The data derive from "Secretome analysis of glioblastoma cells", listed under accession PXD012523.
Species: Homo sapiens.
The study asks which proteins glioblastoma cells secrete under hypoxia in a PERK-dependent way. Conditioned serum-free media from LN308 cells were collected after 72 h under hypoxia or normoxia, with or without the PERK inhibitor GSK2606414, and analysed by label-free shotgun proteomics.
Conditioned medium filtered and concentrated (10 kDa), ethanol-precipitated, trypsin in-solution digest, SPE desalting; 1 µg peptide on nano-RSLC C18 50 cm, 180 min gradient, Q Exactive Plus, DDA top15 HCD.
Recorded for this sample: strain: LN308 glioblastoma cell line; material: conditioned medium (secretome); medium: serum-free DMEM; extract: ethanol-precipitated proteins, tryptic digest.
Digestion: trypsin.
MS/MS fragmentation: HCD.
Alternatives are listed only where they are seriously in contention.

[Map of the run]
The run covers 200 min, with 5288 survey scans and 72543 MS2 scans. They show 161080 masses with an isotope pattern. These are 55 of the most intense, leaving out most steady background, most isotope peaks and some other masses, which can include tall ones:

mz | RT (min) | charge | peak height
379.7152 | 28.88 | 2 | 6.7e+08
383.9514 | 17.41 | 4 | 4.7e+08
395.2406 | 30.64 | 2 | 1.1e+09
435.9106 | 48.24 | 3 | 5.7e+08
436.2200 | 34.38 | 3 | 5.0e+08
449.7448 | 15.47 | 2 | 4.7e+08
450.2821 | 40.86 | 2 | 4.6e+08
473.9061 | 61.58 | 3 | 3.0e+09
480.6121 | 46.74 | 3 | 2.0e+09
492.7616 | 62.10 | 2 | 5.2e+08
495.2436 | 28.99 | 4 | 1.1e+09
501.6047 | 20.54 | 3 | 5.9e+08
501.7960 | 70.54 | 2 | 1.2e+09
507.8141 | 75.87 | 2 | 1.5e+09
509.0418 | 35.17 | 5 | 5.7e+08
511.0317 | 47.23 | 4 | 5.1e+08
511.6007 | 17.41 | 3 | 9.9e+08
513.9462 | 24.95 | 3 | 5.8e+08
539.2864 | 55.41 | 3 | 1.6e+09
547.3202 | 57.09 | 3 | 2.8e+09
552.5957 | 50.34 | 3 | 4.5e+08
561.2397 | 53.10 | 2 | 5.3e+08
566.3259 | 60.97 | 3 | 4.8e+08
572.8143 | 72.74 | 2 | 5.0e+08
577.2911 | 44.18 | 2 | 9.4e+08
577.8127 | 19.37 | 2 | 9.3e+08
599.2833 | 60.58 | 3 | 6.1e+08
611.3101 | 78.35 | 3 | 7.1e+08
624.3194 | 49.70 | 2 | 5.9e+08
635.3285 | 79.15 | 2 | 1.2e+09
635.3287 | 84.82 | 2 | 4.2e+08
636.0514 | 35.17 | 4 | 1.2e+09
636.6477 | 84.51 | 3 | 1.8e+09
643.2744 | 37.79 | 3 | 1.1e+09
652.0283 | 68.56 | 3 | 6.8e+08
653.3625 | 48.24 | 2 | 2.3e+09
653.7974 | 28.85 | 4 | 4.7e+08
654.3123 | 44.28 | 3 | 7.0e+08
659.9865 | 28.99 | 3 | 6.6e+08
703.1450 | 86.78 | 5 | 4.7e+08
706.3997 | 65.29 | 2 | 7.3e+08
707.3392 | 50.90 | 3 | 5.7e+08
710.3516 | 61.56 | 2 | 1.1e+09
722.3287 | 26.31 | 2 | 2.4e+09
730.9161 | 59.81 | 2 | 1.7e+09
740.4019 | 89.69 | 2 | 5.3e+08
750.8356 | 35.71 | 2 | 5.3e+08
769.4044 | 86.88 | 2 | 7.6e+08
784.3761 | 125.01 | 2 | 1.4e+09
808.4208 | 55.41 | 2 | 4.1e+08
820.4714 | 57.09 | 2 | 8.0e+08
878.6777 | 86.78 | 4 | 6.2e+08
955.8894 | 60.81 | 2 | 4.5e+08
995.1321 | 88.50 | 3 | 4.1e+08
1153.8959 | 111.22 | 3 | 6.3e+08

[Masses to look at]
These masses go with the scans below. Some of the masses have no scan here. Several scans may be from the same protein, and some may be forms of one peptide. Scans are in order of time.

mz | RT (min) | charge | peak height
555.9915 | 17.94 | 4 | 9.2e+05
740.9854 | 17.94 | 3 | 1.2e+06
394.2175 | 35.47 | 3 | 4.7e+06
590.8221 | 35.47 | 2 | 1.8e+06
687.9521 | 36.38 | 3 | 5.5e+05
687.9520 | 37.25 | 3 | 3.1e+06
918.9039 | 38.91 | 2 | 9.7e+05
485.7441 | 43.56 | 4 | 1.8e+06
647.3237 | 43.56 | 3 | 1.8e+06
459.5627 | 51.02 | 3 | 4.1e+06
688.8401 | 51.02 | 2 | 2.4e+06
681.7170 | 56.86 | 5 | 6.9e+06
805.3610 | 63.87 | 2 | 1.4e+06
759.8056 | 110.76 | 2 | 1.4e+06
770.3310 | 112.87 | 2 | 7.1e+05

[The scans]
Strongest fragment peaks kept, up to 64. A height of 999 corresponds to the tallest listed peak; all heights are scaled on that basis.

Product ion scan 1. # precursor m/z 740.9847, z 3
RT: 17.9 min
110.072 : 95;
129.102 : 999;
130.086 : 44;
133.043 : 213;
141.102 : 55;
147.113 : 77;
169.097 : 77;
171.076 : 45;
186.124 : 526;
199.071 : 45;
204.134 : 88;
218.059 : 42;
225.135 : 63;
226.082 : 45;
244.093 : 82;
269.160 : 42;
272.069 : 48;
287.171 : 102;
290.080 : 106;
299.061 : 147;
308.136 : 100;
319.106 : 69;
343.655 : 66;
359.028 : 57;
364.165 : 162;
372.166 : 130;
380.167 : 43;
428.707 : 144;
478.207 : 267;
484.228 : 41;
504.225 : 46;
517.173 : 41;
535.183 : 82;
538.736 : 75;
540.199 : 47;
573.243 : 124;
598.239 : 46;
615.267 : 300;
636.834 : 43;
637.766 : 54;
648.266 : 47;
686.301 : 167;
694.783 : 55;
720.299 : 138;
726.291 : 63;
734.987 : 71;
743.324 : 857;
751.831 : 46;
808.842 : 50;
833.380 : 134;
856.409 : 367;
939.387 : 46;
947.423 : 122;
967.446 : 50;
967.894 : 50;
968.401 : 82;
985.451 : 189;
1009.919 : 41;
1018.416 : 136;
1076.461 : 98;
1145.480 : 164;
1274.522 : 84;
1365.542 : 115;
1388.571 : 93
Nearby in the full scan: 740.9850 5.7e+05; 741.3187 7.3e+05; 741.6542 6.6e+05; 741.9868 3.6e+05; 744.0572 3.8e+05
Match: GKTGC(cam)TDINEC(cam)EIGAHNC(cam)GK
Confidence: firm, 99%
Peak identities:
110.072 : 95 [immonium H];
129.102 : 999 [y1-H2O];
130.086 : 44 [y1-NH3];
133.043 : 213 [immonium C(cam)];
141.102 : 55 [unassigned];
147.113 : 77 [y1];
169.097 : 77 [b2-NH3];
171.076 : 45 [unassigned];
186.124 : 526 [b2];
199.071 : 45 [unassigned];
204.134 : 88 [y2];
218.059 : 42 [GC(cam) internal];
225.135 : 63 [unassigned];
226.082 : 45 [NE-H2O internal];
244.093 : 82 [NE internal];
269.160 : 42 [b3-H2O];
272.069 : 48 [EC(cam)-H2O internal];
287.171 : 102 [b3];
290.080 : 106 [EC(cam) internal];
299.061 : 147 [unassigned];
308.136 : 100 [y5++];
319.106 : 69 [TGC(cam) internal];
343.655 : 66 [y6++];
359.028 : 57 [unassigned];
364.165 : 162 [y3];
372.166 : 130 [y7++];
380.167 : 43 [GAHN internal];
428.707 : 144 [y8++];
478.207 : 267 [y4];
484.228 : 41 [y9-H2O++];
504.225 : 46 [b5];
517.173 : 41 [unassigned];
535.183 : 82 [unassigned];
538.736 : 75 [b10++];
540.199 : 47 [unassigned];
573.243 : 124 [y10++];
598.239 : 46 [y5-NH3];
615.267 : 300 [y5];
636.834 : 43 [unassigned];
637.766 : 54 [y11++];
648.266 : 47 [unassigned];
686.301 : 167 [y6];
694.783 : 55 [y12++];
720.299 : 138 [b7];
726.291 : 63 [y7-NH3];
734.987 : 71 [prec-H2O+++];
743.324 : 857 [y7];
751.831 : 46 [unassigned];
808.842 : 50 [y14++];
833.380 : 134 [b8];
856.409 : 367 [y8];
939.387 : 46 [y16++];
947.423 : 122 [b9];
967.446 : 50 [y9-H2O];
967.894 : 50 [y17++];
968.401 : 82 [y17++ isotope];
985.451 : 189 [y9];
1009.919 : 41 [unassigned];
1018.416 : 136 [y18++];
1076.461 : 98 [b10];
1145.480 : 164 [y10];
1274.522 : 84 [y11];
1365.542 : 115 [b12];
1388.571 : 93 [y12]

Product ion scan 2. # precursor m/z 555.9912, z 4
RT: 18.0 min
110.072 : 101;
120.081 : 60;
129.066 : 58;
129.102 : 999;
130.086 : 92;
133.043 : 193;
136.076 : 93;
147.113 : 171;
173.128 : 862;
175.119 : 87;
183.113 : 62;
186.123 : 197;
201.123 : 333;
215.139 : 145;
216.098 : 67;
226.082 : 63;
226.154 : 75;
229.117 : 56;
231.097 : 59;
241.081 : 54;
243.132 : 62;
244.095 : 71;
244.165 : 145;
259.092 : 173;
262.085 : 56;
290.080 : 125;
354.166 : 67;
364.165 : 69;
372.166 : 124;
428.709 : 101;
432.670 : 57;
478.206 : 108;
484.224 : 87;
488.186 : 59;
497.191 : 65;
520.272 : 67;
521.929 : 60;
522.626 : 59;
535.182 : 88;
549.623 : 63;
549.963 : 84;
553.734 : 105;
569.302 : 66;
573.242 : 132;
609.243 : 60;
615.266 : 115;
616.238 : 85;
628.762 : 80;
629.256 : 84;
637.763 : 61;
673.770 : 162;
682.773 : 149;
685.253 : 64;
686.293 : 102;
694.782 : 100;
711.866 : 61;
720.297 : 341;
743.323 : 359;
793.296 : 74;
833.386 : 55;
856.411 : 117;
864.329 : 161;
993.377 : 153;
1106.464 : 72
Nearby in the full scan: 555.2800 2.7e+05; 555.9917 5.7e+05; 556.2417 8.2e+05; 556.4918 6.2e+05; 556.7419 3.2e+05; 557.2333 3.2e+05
The same neutral mass as scan 1, in a different charge state and at about the same time. Shared peaks include that scan's y5, y7, y7++, y8, y8++, y10++, y11++ and y12++.
Match: GKTGC(cam)TDINEC(cam)EIGAHNC(cam)GK
Confidence: firm, 99%
Peak identities:
110.072 : 101 [immonium H];
120.081 : 60 [unassigned];
129.066 : 58 [unassigned];
129.102 : 999 [y1-H2O];
130.086 : 92 [y1-NH3];
133.043 : 193 [immonium C(cam)];
136.076 : 93 [unassigned];
147.113 : 171 [y1];
173.128 : 862 [unassigned];
175.119 : 87 [unassigned];
183.113 : 62 [unassigned];
186.123 : 197 [b2];
201.123 : 333 [unassigned];
215.139 : 145 [unassigned];
216.098 : 67 [unassigned];
226.082 : 63 [unassigned];
226.154 : 75 [unassigned];
229.117 : 56 [unassigned];
231.097 : 59 [y4-NH3++];
241.081 : 54 [unassigned];
243.132 : 62 [unassigned];
244.095 : 71 [unassigned];
244.165 : 145 [unassigned];
259.092 : 173 [unassigned];
262.085 : 56 [unassigned];
290.080 : 125 [unassigned];
354.166 : 67 [unassigned];
364.165 : 69 [y3];
372.166 : 124 [y7++];
428.709 : 101 [y8++];
432.670 : 57 [unassigned];
478.206 : 108 [y4];
484.224 : 87 [y9-H2O++];
488.186 : 59 [unassigned];
497.191 : 65 [unassigned];
520.272 : 67 [unassigned];
521.929 : 60 [unassigned];
522.626 : 59 [unassigned];
535.182 : 88 [unassigned];
549.623 : 63 [unassigned];
549.963 : 84 [unassigned];
553.734 : 105 [unassigned];
569.302 : 66 [unassigned];
573.242 : 132 [y10++];
609.243 : 60 [unassigned];
615.266 : 115 [y5];
616.238 : 85 [unassigned];
628.762 : 80 [y11-H2O++];
629.256 : 84 [y11-NH3++];
637.763 : 61 [y11++];
673.770 : 162 [unassigned];
682.773 : 149 [unassigned];
685.253 : 64 [unassigned];
686.293 : 102 [unassigned];
694.782 : 100 [y12++];
711.866 : 61 [unassigned];
720.297 : 341 [b7];
743.323 : 359 [y7];
793.296 : 74 [unassigned];
833.386 : 55 [b8];
856.411 : 117 [y8];
864.329 : 161 [unassigned];
993.377 : 153 [unassigned];
1106.464 : 72 [unassigned]

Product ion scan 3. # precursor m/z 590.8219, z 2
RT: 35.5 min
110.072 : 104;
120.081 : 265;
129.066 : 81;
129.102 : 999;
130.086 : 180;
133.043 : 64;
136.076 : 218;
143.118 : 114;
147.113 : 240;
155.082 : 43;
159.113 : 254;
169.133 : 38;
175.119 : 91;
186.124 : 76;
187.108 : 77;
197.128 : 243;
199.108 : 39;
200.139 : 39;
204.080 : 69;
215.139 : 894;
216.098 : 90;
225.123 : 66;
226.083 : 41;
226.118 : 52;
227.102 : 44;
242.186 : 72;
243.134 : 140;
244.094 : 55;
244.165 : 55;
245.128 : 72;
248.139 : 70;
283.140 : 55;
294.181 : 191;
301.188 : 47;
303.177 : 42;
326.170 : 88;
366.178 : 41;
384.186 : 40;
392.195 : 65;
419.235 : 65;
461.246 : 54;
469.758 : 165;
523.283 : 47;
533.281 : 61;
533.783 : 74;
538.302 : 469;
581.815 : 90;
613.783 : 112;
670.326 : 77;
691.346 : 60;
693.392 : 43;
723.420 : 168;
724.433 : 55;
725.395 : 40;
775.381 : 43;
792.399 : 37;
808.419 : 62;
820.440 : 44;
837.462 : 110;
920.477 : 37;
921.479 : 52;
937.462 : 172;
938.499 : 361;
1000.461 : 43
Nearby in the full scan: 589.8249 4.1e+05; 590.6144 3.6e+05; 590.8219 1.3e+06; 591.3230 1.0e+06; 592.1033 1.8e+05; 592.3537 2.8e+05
Match: EITNGKPFFK
Confidence: firm, 99%
Peak identities:
110.072 : 104 [unassigned];
120.081 : 265 [immonium F];
129.066 : 81 [unassigned];
129.102 : 999 [y1-H2O];
130.086 : 180 [y1-NH3];
133.043 : 64 [unassigned];
136.076 : 218 [unassigned];
143.118 : 114 [unassigned];
147.113 : 240 [y1];
155.082 : 43 [unassigned];
159.113 : 254 [unassigned];
169.133 : 38 [unassigned];
175.119 : 91 [unassigned];
186.124 : 76 [GK internal];
187.108 : 77 [unassigned];
197.128 : 243 [unassigned];
199.108 : 39 [unassigned];
200.139 : 39 [unassigned];
204.080 : 69 [unassigned];
215.139 : 894 [a2];
216.098 : 90 [TN internal];
225.123 : 66 [b2-H2O];
226.083 : 41 [unassigned];
226.118 : 52 [unassigned];
227.102 : 44 [unassigned];
242.186 : 72 [unassigned];
243.134 : 140 [b2];
244.094 : 55 [unassigned];
244.165 : 55 [unassigned];
245.128 : 72 [PF internal];
248.139 : 70 [unassigned];
283.140 : 55 [unassigned];
294.181 : 191 [y2];
301.188 : 47 [unassigned];
303.177 : 42 [unassigned];
326.170 : 88 [b3-H2O];
366.178 : 41 [unassigned];
384.186 : 40 [unassigned];
392.195 : 65 [PFF internal];
419.235 : 65 [y7++];
461.246 : 54 [y8-NH3++];
469.758 : 165 [y8++];
523.283 : 47 [unassigned];
533.281 : 61 [unassigned];
533.783 : 74 [unassigned];
538.302 : 469 [y4];
581.815 : 90 [prec-H2O++];
613.783 : 112 [unassigned];
670.326 : 77 [unassigned];
691.346 : 60 [unassigned];
693.392 : 43 [unassigned];
723.420 : 168 [y6];
724.433 : 55 [unassigned];
725.395 : 40 [unassigned];
775.381 : 43 [unassigned];
792.399 : 37 [unassigned];
808.419 : 62 [unassigned];
820.440 : 44 [y7-NH3];
837.462 : 110 [y7];
920.477 : 37 [unassigned];
921.479 : 52 [y8-NH3];
937.462 : 172 [unassigned];
938.499 : 361 [unassigned];
1000.461 : 43 [unassigned]

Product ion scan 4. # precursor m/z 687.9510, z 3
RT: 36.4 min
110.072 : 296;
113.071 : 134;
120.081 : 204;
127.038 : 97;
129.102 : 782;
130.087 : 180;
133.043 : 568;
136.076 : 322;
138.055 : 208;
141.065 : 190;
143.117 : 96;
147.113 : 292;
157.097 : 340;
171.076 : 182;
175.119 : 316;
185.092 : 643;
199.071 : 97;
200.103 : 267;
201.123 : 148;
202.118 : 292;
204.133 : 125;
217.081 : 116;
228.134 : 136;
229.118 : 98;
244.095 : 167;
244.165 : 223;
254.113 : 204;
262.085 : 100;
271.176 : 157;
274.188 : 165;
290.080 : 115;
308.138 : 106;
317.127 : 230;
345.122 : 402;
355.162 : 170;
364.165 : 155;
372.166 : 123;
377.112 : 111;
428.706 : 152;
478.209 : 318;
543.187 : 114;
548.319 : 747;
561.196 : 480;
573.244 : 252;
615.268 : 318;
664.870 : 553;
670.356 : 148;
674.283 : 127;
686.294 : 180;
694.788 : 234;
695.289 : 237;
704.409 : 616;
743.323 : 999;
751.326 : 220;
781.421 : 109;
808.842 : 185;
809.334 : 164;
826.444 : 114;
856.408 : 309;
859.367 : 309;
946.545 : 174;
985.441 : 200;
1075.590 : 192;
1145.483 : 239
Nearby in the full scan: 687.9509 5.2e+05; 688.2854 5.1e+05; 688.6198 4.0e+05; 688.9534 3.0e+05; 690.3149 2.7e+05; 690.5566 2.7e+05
Relative to scan 1, the neutral mass is about 159.10 Da lighter. Shared peaks include scan 1's y7++, y8, y8++, y9, y10, y10++, y12++ and y14++. Shifted by that mass: that scan's b5 to 345.122 (b3 here), b7 to 561.196 (b5 here), b8 to 674.283 (b6 here).
Match: (+26)-TGC(cam)TDINEC(cam)EIGAHNC(cam)GK
Confidence: good, 90%
Peak identities:
110.072 : 296 [immonium H];
113.071 : 134 [unassigned];
120.081 : 204 [unassigned];
127.038 : 97 [unassigned];
129.102 : 782 [y1-H2O];
130.087 : 180 [y1-NH3];
133.043 : 568 [immonium C(cam)];
136.076 : 322 [unassigned];
138.055 : 208 [unassigned];
141.065 : 190 [unassigned];
143.117 : 96 [unassigned];
147.113 : 292 [y1];
157.097 : 340 [a2];
171.076 : 182 [unassigned];
175.119 : 316 [unassigned];
185.092 : 643 [b2];
199.071 : 97 [TD-H2O internal];
200.103 : 267 [unassigned];
201.123 : 148 [DI-CO internal];
202.118 : 292 [unassigned];
204.133 : 125 [y2];
217.081 : 116 [TD internal];
228.134 : 136 [IN internal];
229.118 : 98 [DI internal];
244.095 : 167 [unassigned];
244.165 : 223 [unassigned];
254.113 : 204 [unassigned];
262.085 : 100 [C(cam)T internal];
271.176 : 157 [unassigned];
274.188 : 165 [unassigned];
290.080 : 115 [EC(cam) internal];
308.138 : 106 [y5++];
317.127 : 230 [a3];
345.122 : 402 [b3];
355.162 : 170 [unassigned];
364.165 : 155 [y3];
372.166 : 123 [y7++];
377.112 : 111 [C(cam)TD internal];
428.706 : 152 [y8++];
478.209 : 318 [y4];
543.187 : 114 [b5-H2O];
548.319 : 747 [unassigned];
561.196 : 480 [b5];
573.244 : 252 [y10++];
615.268 : 318 [y5];
664.870 : 553 [unassigned];
670.356 : 148 [unassigned];
674.283 : 127 [b6];
686.294 : 180 [y6];
694.788 : 234 [y12++];
695.289 : 237 [y12++ isotope];
704.409 : 616 [unassigned];
743.323 : 999 [y7];
751.326 : 220 [y13++];
781.421 : 109 [unassigned];
808.842 : 185 [y14++];
809.334 : 164 [unassigned];
826.444 : 114 [unassigned];
856.408 : 309 [y8];
859.367 : 309 [y15++];
946.545 : 174 [unassigned];
985.441 : 200 [y9];
1075.590 : 192 [unassigned];
1145.483 : 239 [y10]

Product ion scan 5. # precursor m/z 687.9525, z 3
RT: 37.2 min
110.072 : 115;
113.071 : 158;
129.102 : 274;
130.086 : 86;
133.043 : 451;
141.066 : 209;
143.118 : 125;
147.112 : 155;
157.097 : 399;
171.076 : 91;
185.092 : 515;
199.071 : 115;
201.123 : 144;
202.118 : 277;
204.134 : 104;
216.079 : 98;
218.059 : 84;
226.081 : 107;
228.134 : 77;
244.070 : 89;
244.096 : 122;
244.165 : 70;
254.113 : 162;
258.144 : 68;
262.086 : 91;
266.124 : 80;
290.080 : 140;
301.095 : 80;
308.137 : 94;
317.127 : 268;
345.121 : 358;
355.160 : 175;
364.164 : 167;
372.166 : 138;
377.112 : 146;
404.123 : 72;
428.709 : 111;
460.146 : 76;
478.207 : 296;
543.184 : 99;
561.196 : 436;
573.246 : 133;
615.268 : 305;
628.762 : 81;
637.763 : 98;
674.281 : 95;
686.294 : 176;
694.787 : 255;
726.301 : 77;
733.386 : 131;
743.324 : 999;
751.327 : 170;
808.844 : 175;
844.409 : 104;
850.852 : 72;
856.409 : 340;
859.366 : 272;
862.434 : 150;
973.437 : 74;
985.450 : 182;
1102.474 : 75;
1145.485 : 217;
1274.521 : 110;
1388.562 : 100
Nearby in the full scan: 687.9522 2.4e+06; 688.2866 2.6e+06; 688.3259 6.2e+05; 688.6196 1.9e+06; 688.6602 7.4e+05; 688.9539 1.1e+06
Same precursor as scan 4. The peaks in common include scan 4's y8++, y9, y10, y10++, y12++, y13++, y14++ and y15++.
Match: (+26)-TGC(cam)TDINEC(cam)EIGAHNC(cam)GK
Confidence: good, 90%
Peak identities:
110.072 : 115 [immonium H];
113.071 : 158 [unassigned];
129.102 : 274 [y1-H2O];
130.086 : 86 [y1-NH3];
133.043 : 451 [immonium C(cam)];
141.066 : 209 [unassigned];
143.118 : 125 [unassigned];
147.112 : 155 [y1];
157.097 : 399 [a2];
171.076 : 91 [unassigned];
185.092 : 515 [b2];
199.071 : 115 [unassigned];
201.123 : 144 [unassigned];
202.118 : 277 [unassigned];
204.134 : 104 [y2];
216.079 : 98 [unassigned];
218.059 : 84 [GC(cam) internal];
226.081 : 107 [unassigned];
228.134 : 77 [IN internal];
244.070 : 89 [unassigned];
244.096 : 122 [unassigned];
244.165 : 70 [unassigned];
254.113 : 162 [unassigned];
258.144 : 68 [unassigned];
262.086 : 91 [C(cam)T internal];
266.124 : 80 [GAH internal];
290.080 : 140 [EC(cam) internal];
301.095 : 80 [unassigned];
308.137 : 94 [y5++];
317.127 : 268 [a3];
345.121 : 358 [b3];
355.160 : 175 [unassigned];
364.164 : 167 [y3];
372.166 : 138 [y7++];
377.112 : 146 [C(cam)TD internal];
404.123 : 72 [NEC(cam) internal];
428.709 : 111 [y8++];
460.146 : 76 [unassigned];
478.207 : 296 [y4];
543.184 : 99 [b5-H2O];
561.196 : 436 [b5];
573.246 : 133 [y10++];
615.268 : 305 [y5];
628.762 : 81 [y11-H2O++];
637.763 : 98 [y11++];
674.281 : 95 [b6];
686.294 : 176 [unassigned];
694.787 : 255 [y12++];
726.301 : 77 [y7-NH3];
733.386 : 131 [unassigned];
743.324 : 999 [y7];
751.327 : 170 [y13++];
808.844 : 175 [y14++];
844.409 : 104 [unassigned];
850.852 : 72 [y15-NH3++];
856.409 : 340 [y8];
859.366 : 272 [y15++];
862.434 : 150 [unassigned];
973.437 : 74 [unassigned];
985.450 : 182 [y9];
1102.474 : 75 [unassigned];
1145.485 : 217 [y10];
1274.521 : 110 [y11];
1388.562 : 100 [y12]

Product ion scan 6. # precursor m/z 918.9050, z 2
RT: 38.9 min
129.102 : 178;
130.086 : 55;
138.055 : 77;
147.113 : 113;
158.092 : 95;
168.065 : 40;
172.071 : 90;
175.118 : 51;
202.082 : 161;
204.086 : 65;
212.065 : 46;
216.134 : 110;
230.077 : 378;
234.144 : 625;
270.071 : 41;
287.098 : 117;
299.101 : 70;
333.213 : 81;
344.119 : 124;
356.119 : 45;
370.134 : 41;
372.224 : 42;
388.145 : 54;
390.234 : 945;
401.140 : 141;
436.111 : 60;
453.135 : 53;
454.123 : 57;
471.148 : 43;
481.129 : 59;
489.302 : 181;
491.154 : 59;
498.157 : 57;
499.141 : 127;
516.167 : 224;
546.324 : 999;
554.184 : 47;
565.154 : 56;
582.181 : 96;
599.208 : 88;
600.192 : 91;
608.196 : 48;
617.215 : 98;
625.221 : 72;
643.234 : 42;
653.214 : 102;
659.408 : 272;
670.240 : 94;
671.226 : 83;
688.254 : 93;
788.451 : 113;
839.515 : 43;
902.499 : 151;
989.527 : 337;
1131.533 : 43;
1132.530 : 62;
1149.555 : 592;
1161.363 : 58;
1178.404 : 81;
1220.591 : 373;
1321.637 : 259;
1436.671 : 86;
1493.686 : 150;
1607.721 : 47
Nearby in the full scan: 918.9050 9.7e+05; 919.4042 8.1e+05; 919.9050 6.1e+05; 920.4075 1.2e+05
Match: (cam)-GDNGDTAC(cam)SNEIGVGVSK
Confidence: speculative, 35%
Alternatives: GD(cam)NGDTAC(cam)SNEIGVGVSK (speculative, 25%); anything else (tentative, 40%)
Same sequence; the site is what is uncertain.
Peak identities (first sequence):
129.102 : 178 [y1-H2O];
130.086 : 55 [y1-NH3];
138.055 : 77 [unassigned];
147.113 : 113 [y1];
158.092 : 95 [unassigned];
168.065 : 40 [unassigned];
172.071 : 90 [NG internal];
175.118 : 51 [unassigned];
202.082 : 161 [a2];
204.086 : 65 [unassigned];
212.065 : 46 [b2-H2O];
216.134 : 110 [y2-H2O];
230.077 : 378 [b2];
234.144 : 625 [y2];
270.071 : 41 [unassigned];
287.098 : 117 [DNG internal];
299.101 : 70 [unassigned];
333.213 : 81 [y3];
344.119 : 124 [b3];
356.119 : 45 [unassigned];
370.134 : 41 [unassigned];
372.224 : 42 [y4-H2O];
388.145 : 54 [NGDT internal];
390.234 : 945 [y4];
401.140 : 141 [b4];
436.111 : 60 [unassigned];
453.135 : 53 [unassigned];
454.123 : 57 [unassigned];
471.148 : 43 [unassigned];
481.129 : 59 [unassigned];
489.302 : 181 [y5];
491.154 : 59 [C(cam)SNE internal];
498.157 : 57 [b5-H2O];
499.141 : 127 [b5-NH3];
516.167 : 224 [b5];
546.324 : 999 [y6];
554.184 : 47 [unassigned];
565.154 : 56 [unassigned];
582.181 : 96 [unassigned];
599.208 : 88 [b6-H2O];
600.192 : 91 [b6-NH3];
608.196 : 48 [unassigned];
617.215 : 98 [b6];
625.221 : 72 [unassigned];
643.234 : 42 [unassigned];
653.214 : 102 [unassigned];
659.408 : 272 [y7];
670.240 : 94 [b7-H2O];
671.226 : 83 [b7-NH3];
688.254 : 93 [b7];
788.451 : 113 [y8];
839.515 : 43 [unassigned];
902.499 : 151 [y9];
989.527 : 337 [y10];
1131.533 : 43 [unassigned];
1132.530 : 62 [y11-NH3];
1149.555 : 592 [y11];
1161.363 : 58 [b11-NH3];
1178.404 : 81 [b11];
1220.591 : 373 [y12];
1321.637 : 259 [y13];
1436.671 : 86 [y14];
1493.686 : 150 [y15];
1607.721 : 47 [y16]

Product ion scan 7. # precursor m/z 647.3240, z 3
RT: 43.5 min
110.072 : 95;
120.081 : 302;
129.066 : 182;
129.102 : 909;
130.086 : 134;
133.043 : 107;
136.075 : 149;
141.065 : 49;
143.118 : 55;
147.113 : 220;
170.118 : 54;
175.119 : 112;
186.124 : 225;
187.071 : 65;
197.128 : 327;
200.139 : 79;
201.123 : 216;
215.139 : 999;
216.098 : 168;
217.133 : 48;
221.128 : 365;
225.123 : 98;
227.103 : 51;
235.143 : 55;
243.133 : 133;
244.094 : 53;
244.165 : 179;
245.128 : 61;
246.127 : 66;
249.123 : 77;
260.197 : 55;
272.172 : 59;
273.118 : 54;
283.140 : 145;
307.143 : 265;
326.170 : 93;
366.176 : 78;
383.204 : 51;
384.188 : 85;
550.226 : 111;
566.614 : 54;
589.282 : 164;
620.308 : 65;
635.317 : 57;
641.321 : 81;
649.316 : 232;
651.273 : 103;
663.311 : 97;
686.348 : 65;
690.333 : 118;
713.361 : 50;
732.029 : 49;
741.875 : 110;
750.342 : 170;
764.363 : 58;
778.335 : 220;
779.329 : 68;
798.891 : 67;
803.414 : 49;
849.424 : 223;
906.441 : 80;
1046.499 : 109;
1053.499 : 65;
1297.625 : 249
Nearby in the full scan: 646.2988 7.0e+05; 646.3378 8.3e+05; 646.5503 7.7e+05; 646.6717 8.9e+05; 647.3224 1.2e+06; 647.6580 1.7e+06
Against scan 3, the neutral mass is about 759.32 Da heavier. The peaks in common include scan 3's b2 and y1. Moved by the same mass, divided by the ion's charge: scan 3's y2 to 1053.499 (y8 here), y4 to 1297.625 (y10 here), y7++ to 798.891 (y13++ here), y8++ to 849.424 (y14++ here).
Match: EITNGKPFFKDINEC(cam)K
Confidence: firm, 99%
Peak identities:
110.072 : 95 [unassigned];
120.081 : 302 [immonium F];
129.066 : 182 [unassigned];
129.102 : 909 [y1-H2O];
130.086 : 134 [y1-NH3];
133.043 : 107 [immonium C(cam)];
136.075 : 149 [unassigned];
141.065 : 49 [unassigned];
143.118 : 55 [unassigned];
147.113 : 220 [y1];
170.118 : 54 [unassigned];
175.119 : 112 [unassigned];
186.124 : 225 [GK internal];
187.071 : 65 [unassigned];
197.128 : 327 [unassigned];
200.139 : 79 [unassigned];
201.123 : 216 [unassigned];
215.139 : 999 [a2];
216.098 : 168 [TN internal];
217.133 : 48 [PF-CO internal];
221.128 : 365 [unassigned];
225.123 : 98 [b2-H2O];
227.103 : 51 [unassigned];
235.143 : 55 [unassigned];
243.133 : 133 [b2];
244.094 : 53 [NE internal];
244.165 : 179 [unassigned];
245.128 : 61 [PF internal];
246.127 : 66 [unassigned];
249.123 : 77 [unassigned];
260.197 : 55 [unassigned];
272.172 : 59 [unassigned];
273.118 : 54 [TNG internal];
283.140 : 145 [unassigned];
307.143 : 265 [y2];
326.170 : 93 [b3-H2O];
366.176 : 78 [unassigned];
383.204 : 51 [unassigned];
384.188 : 85 [unassigned];
550.226 : 111 [y4];
566.614 : 54 [y14+++];
589.282 : 164 [unassigned];
620.308 : 65 [unassigned];
635.317 : 57 [PFFKD internal];
641.321 : 81 [prec-H2O+++];
649.316 : 232 [y10++];
651.273 : 103 [unassigned];
663.311 : 97 [y5];
686.348 : 65 [unassigned];
690.333 : 118 [unassigned];
713.361 : 50 [y11++];
732.029 : 49 [unassigned];
741.875 : 110 [y12++];
750.342 : 170 [unassigned];
764.363 : 58 [unassigned];
778.335 : 220 [y6];
779.329 : 68 [unassigned];
798.891 : 67 [y13++];
803.414 : 49 [unassigned];
849.424 : 223 [y14++];
906.441 : 80 [y7];
1046.499 : 109 [unassigned];
1053.499 : 65 [y8];
1297.625 : 249 [y10]
Probable co-eluting peptide: TFDQLTPEESK, 2+, precursor 647.81. Ions: b2 249.123, y5 589.282, y6 690.333, y7 803.414, y9 1046.499

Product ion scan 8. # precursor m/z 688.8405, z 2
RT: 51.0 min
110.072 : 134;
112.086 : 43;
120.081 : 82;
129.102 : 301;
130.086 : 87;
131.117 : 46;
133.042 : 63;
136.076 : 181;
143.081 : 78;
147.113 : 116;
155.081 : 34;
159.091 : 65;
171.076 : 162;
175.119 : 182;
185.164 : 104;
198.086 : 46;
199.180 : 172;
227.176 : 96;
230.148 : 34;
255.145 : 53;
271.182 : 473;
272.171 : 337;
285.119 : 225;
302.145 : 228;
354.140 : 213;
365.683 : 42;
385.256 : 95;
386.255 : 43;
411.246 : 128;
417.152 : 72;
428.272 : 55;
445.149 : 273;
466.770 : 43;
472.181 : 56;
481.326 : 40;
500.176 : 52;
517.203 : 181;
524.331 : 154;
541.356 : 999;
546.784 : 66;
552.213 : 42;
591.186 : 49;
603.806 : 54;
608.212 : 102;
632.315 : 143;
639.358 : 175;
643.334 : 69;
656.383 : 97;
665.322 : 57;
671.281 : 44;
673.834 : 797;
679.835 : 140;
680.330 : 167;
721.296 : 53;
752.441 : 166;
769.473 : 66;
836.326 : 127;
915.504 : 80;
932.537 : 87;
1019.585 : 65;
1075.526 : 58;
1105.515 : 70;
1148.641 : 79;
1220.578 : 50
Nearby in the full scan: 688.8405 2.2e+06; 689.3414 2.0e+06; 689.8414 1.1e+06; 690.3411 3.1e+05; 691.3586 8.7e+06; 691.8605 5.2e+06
Match: (+26)-SGNC(cam)YLDIRPR
Confidence: good, 85%
Alternatives: anything else (speculative, 15%)
Peak identities:
110.072 : 134 [unassigned];
112.086 : 43 [immonium R-NH3];
120.081 : 82 [unassigned];
129.102 : 301 [unassigned];
130.086 : 87 [unassigned];
131.117 : 46 [unassigned];
133.042 : 63 [immonium C(cam)];
136.076 : 181 [immonium Y];
143.081 : 78 [a2];
147.113 : 116 [unassigned];
155.081 : 34 [unassigned];
159.091 : 65 [unassigned];
171.076 : 162 [b2];
175.119 : 182 [y1];
185.164 : 104 [unassigned];
198.086 : 46 [unassigned];
199.180 : 172 [unassigned];
227.176 : 96 [unassigned];
230.148 : 34 [unassigned];
255.145 : 53 [y2-NH3];
271.182 : 473 [unassigned];
272.171 : 337 [y2];
285.119 : 225 [b3];
302.145 : 228 [unassigned];
354.140 : 213 [unassigned];
365.683 : 42 [unassigned];
385.256 : 95 [unassigned];
386.255 : 43 [unassigned];
411.246 : 128 [y3-NH3];
417.152 : 72 [a4];
428.272 : 55 [y3];
445.149 : 273 [b4];
466.770 : 43 [y7++];
472.181 : 56 [unassigned];
481.326 : 40 [unassigned];
500.176 : 52 [unassigned];
517.203 : 181 [unassigned];
524.331 : 154 [y4-NH3];
541.356 : 999 [y4];
546.784 : 66 [y8++];
552.213 : 42 [C(cam)YLD internal];
591.186 : 49 [b5-NH3];
603.806 : 54 [y9++];
608.212 : 102 [b5];
632.315 : 143 [y10++];
639.358 : 175 [y5-NH3];
643.334 : 69 [unassigned];
656.383 : 97 [y5];
665.322 : 57 [unassigned];
671.281 : 44 [unassigned];
673.834 : 797 [unassigned];
679.835 : 140 [prec-H2O++];
680.330 : 167 [prec-NH3++];
721.296 : 53 [b6];
752.441 : 166 [y6-NH3];
769.473 : 66 [y6];
836.326 : 127 [b7];
915.504 : 80 [y7-NH3];
932.537 : 87 [y7];
1019.585 : 65 [unassigned];
1075.526 : 58 [y8-NH3];
1105.515 : 70 [b9];
1148.641 : 79 [unassigned];
1220.578 : 50 [unassigned]

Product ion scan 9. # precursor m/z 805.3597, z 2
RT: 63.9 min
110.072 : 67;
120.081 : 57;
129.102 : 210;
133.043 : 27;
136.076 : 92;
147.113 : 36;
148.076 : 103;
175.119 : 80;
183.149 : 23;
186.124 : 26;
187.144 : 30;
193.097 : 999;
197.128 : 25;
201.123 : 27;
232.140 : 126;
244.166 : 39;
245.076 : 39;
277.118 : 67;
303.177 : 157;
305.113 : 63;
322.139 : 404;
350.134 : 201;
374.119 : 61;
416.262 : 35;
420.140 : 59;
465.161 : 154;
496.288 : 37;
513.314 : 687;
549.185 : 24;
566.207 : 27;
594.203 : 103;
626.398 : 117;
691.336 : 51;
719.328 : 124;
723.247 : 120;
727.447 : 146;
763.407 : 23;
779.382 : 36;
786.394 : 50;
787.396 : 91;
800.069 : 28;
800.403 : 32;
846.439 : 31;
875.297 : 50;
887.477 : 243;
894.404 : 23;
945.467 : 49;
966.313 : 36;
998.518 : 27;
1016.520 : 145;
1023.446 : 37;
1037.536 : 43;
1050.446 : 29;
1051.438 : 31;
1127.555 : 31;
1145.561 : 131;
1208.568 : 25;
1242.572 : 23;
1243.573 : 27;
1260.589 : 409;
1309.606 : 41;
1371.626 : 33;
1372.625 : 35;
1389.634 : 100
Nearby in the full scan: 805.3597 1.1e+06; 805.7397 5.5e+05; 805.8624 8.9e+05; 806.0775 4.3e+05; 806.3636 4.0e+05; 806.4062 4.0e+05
Match: (cam)-YEDEEC(cam)TLPIAGR
Confidence: good, 85%
Alternatives: anything else (speculative, 15%)
Peak identities:
110.072 : 67 [unassigned];
120.081 : 57 [unassigned];
129.102 : 210 [unassigned];
133.043 : 27 [immonium C(cam)];
136.076 : 92 [immonium Y];
147.113 : 36 [unassigned];
148.076 : 103 [unassigned];
175.119 : 80 [y1];
183.149 : 23 [unassigned];
186.124 : 26 [unassigned];
187.144 : 30 [unassigned];
193.097 : 999 [a1];
197.128 : 25 [unassigned];
201.123 : 27 [unassigned];
232.140 : 126 [y2];
244.166 : 39 [unassigned];
245.076 : 39 [ED internal];
277.118 : 67 [unassigned];
303.177 : 157 [y3];
305.113 : 63 [unassigned];
322.139 : 404 [a2];
350.134 : 201 [b2];
374.119 : 61 [EDE internal];
416.262 : 35 [y4];
420.140 : 59 [unassigned];
465.161 : 154 [b3];
496.288 : 37 [y5-NH3];
513.314 : 687 [y5];
549.185 : 24 [unassigned];
566.207 : 27 [a4];
594.203 : 103 [b4];
626.398 : 117 [y6];
691.336 : 51 [unassigned];
719.328 : 124 [unassigned];
723.247 : 120 [b5];
727.447 : 146 [y7];
763.407 : 23 [unassigned];
779.382 : 36 [unassigned];
786.394 : 50 [unassigned];
787.396 : 91 [unassigned];
800.069 : 28 [unassigned];
800.403 : 32 [unassigned];
846.439 : 31 [unassigned];
875.297 : 50 [unassigned];
887.477 : 243 [y8];
894.404 : 23 [unassigned];
945.467 : 49 [unassigned];
966.313 : 36 [b7-H2O];
998.518 : 27 [y9-H2O];
1016.520 : 145 [y9];
1023.446 : 37 [unassigned];
1037.536 : 43 [unassigned];
1050.446 : 29 [unassigned];
1051.438 : 31 [unassigned];
1127.555 : 31 [y10-H2O];
1145.561 : 131 [y10];
1208.568 : 25 [unassigned];
1242.572 : 23 [y11-H2O];
1243.573 : 27 [y11-NH3];
1260.589 : 409 [y11];
1309.606 : 41 [unassigned];
1371.626 : 33 [y12-H2O];
1372.625 : 35 [y12-H2O isotope];
1389.634 : 100 [y12]

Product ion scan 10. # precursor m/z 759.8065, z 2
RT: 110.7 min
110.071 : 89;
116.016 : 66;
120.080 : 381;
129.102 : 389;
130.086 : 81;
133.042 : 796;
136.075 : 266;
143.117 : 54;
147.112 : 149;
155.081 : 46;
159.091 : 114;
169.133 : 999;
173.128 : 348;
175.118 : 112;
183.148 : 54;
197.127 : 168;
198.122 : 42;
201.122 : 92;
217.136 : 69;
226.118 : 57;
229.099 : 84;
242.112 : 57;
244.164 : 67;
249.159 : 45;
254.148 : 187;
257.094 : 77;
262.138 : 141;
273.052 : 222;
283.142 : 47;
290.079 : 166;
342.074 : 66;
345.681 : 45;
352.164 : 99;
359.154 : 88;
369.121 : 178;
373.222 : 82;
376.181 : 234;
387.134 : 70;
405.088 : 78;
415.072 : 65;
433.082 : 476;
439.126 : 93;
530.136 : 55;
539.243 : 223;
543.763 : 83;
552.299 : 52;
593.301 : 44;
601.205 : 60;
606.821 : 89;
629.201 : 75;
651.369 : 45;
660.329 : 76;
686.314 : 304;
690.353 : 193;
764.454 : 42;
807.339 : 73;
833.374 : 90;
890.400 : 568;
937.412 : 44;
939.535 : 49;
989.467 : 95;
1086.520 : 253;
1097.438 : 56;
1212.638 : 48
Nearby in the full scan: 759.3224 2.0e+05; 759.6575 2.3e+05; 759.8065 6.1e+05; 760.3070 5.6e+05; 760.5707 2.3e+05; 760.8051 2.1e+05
Match: C(pyrocam)EC(cam)PVGFFYNDK
Confidence: fair, 75%
Alternatives: anything else (speculative, 25%)
Peak identities:
110.071 : 89 [unassigned];
116.016 : 66 [a1];
120.080 : 381 [immonium F];
129.102 : 389 [y1-H2O];
130.086 : 81 [y1-NH3];
133.042 : 796 [immonium C(cam)];
136.075 : 266 [immonium Y];
143.117 : 54 [unassigned];
147.112 : 149 [y1];
155.081 : 46 [unassigned];
159.091 : 114 [unassigned];
169.133 : 999 [PV-CO internal];
173.128 : 348 [unassigned];
175.118 : 112 [unassigned];
183.148 : 54 [unassigned];
197.127 : 168 [PV internal];
198.122 : 42 [unassigned];
201.122 : 92 [unassigned];
217.136 : 69 [unassigned];
226.118 : 57 [unassigned];
229.099 : 84 [unassigned];
242.112 : 57 [unassigned];
244.164 : 67 [unassigned];
249.159 : 45 [unassigned];
254.148 : 187 [PVG internal];
257.094 : 77 [unassigned];
262.138 : 141 [y2];
273.052 : 222 [b2];
283.142 : 47 [unassigned];
290.079 : 166 [EC(cam) internal];
342.074 : 66 [unassigned];
345.681 : 45 [unassigned];
352.164 : 99 [GFF internal];
359.154 : 88 [y3-NH3];
369.121 : 178 [EC(cam)P-H2O internal];
373.222 : 82 [unassigned];
376.181 : 234 [y3];
387.134 : 70 [EC(cam)P internal];
405.088 : 78 [a3];
415.072 : 65 [b3-H2O];
433.082 : 476 [b3];
439.126 : 93 [unassigned];
530.136 : 55 [b4];
539.243 : 223 [y4];
543.763 : 83 [y9++];
552.299 : 52 [unassigned];
593.301 : 44 [unassigned];
601.205 : 60 [a5];
606.821 : 89 [unassigned];
629.201 : 75 [b5];
651.369 : 45 [unassigned];
660.329 : 76 [unassigned];
686.314 : 304 [y5];
690.353 : 193 [unassigned];
764.454 : 42 [unassigned];
807.339 : 73 [unassigned];
833.374 : 90 [y6];
890.400 : 568 [y7];
937.412 : 44 [unassigned];
939.535 : 49 [unassigned];
989.467 : 95 [y8];
1086.520 : 253 [y9];
1097.438 : 56 [unassigned];
1212.638 : 48 [unassigned]

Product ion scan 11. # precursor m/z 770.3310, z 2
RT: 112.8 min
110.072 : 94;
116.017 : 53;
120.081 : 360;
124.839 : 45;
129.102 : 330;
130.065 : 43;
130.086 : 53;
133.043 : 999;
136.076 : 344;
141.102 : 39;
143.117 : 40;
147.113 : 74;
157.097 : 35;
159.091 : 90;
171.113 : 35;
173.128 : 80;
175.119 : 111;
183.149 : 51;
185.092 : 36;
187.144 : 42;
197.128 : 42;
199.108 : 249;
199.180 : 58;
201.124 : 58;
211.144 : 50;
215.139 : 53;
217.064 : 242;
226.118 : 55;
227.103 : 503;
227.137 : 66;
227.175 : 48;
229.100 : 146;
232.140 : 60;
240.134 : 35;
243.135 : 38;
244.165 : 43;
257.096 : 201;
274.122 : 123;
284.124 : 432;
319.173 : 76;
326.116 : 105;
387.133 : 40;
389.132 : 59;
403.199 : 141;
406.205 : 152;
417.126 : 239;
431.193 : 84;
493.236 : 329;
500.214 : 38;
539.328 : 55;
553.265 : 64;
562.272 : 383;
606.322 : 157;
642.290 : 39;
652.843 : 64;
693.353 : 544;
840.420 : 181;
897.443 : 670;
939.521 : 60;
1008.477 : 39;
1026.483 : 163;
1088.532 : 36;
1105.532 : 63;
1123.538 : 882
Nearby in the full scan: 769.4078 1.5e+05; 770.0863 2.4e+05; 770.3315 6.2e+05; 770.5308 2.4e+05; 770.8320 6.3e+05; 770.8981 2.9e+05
Match: C(pyrocam)LC(cam)PEGFSLSSSGR
Confidence: fair, 75%
Alternatives: anything else (speculative, 25%)
Peak identities:
110.072 : 94 [unassigned];
116.017 : 53 [a1];
120.081 : 360 [immonium F];
124.839 : 45 [unassigned];
129.102 : 330 [unassigned];
130.065 : 43 [unassigned];
130.086 : 53 [unassigned];
133.043 : 999 [immonium C(cam)];
136.076 : 344 [unassigned];
141.102 : 39 [unassigned];
143.117 : 40 [unassigned];
147.113 : 74 [unassigned];
157.097 : 35 [unassigned];
159.091 : 90 [unassigned];
171.113 : 35 [unassigned];
173.128 : 80 [SL-CO internal];
175.119 : 111 [y1];
183.149 : 51 [unassigned];
185.092 : 36 [unassigned];
187.144 : 42 [unassigned];
197.128 : 42 [unassigned];
199.108 : 249 [PE-CO internal];
199.180 : 58 [unassigned];
201.124 : 58 [SL internal];
211.144 : 50 [unassigned];
215.139 : 53 [unassigned];
217.064 : 242 [unassigned];
226.118 : 55 [unassigned];
227.103 : 503 [PE internal];
227.137 : 66 [unassigned];
227.175 : 48 [unassigned];
229.100 : 146 [a2];
232.140 : 60 [y2];
240.134 : 35 [unassigned];
243.135 : 38 [unassigned];
244.165 : 43 [unassigned];
257.096 : 201 [b2];
274.122 : 123 [LC(cam) internal];
284.124 : 432 [PEG internal];
319.173 : 76 [y3];
326.116 : 105 [unassigned];
387.133 : 40 [C(cam)PE internal];
389.132 : 59 [a3];
403.199 : 141 [unassigned];
406.205 : 152 [y4];
417.126 : 239 [b3];
431.193 : 84 [PEGF internal];
493.236 : 329 [y5];
500.214 : 38 [LC(cam)PE internal];
539.328 : 55 [unassigned];
553.265 : 64 [y11-H2O++];
562.272 : 383 [y11++];
606.322 : 157 [y6];
642.290 : 39 [y12++];
652.843 : 64 [unassigned];
693.353 : 544 [y7];
840.420 : 181 [y8];
897.443 : 670 [y9];
939.521 : 60 [unassigned];
1008.477 : 39 [y10-H2O];
1026.483 : 163 [y10];
1088.532 : 36 [unassigned];
1105.532 : 63 [y11-H2O];
1123.538 : 882 [y11]

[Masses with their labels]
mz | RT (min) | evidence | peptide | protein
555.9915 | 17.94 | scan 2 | GKTGC(cam)TDINEC(cam)EIGAHNC(cam)GK | FBN1
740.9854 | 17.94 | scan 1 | GKTGC(cam)TDINEC(cam)EIGAHNC(cam)GK | FBN1
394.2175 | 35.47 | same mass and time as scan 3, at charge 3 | EITNGKPFFK | FBN1
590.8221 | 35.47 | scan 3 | EITNGKPFFK | FBN1
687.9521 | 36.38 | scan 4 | (+26)-TGC(cam)TDINEC(cam)EIGAHNC(cam)GK | FBN1
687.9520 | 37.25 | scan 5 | (+26)-TGC(cam)TDINEC(cam)EIGAHNC(cam)GK | FBN1
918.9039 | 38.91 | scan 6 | (cam)-GDNGDTAC(cam)SNEIGVGVSK (only a guess) | FBN1, if the peptide is right
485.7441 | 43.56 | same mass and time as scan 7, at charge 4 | EITNGKPFFKDINEC(cam)K | FBN1
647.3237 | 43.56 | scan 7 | EITNGKPFFKDINEC(cam)K | FBN1
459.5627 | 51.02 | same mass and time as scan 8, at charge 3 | (+26)-SGNC(cam)YLDIRPR | FBN1
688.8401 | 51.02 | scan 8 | (+26)-SGNC(cam)YLDIRPR | FBN1
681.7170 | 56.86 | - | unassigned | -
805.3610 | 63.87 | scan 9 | (cam)-YEDEEC(cam)TLPIAGR | FBN1
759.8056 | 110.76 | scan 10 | C(pyrocam)EC(cam)PVGFFYNDK (uncertain) | FBN1, if the peptide is right
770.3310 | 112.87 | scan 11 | C(pyrocam)LC(cam)PEGFSLSSSGR (uncertain) | FBN1, if the peptide is right

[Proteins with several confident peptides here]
- Scans 1, 2, 3, 4, 5, 7, 8 and 9: 6 peptides of Fibrillin-1 (FBN1, P35555). These scans cover residues 962-974, 1018-1033, 1316-1335 and 1531-1541 of its 2871 residues. Scans 6, 10 and 11 may belong here too.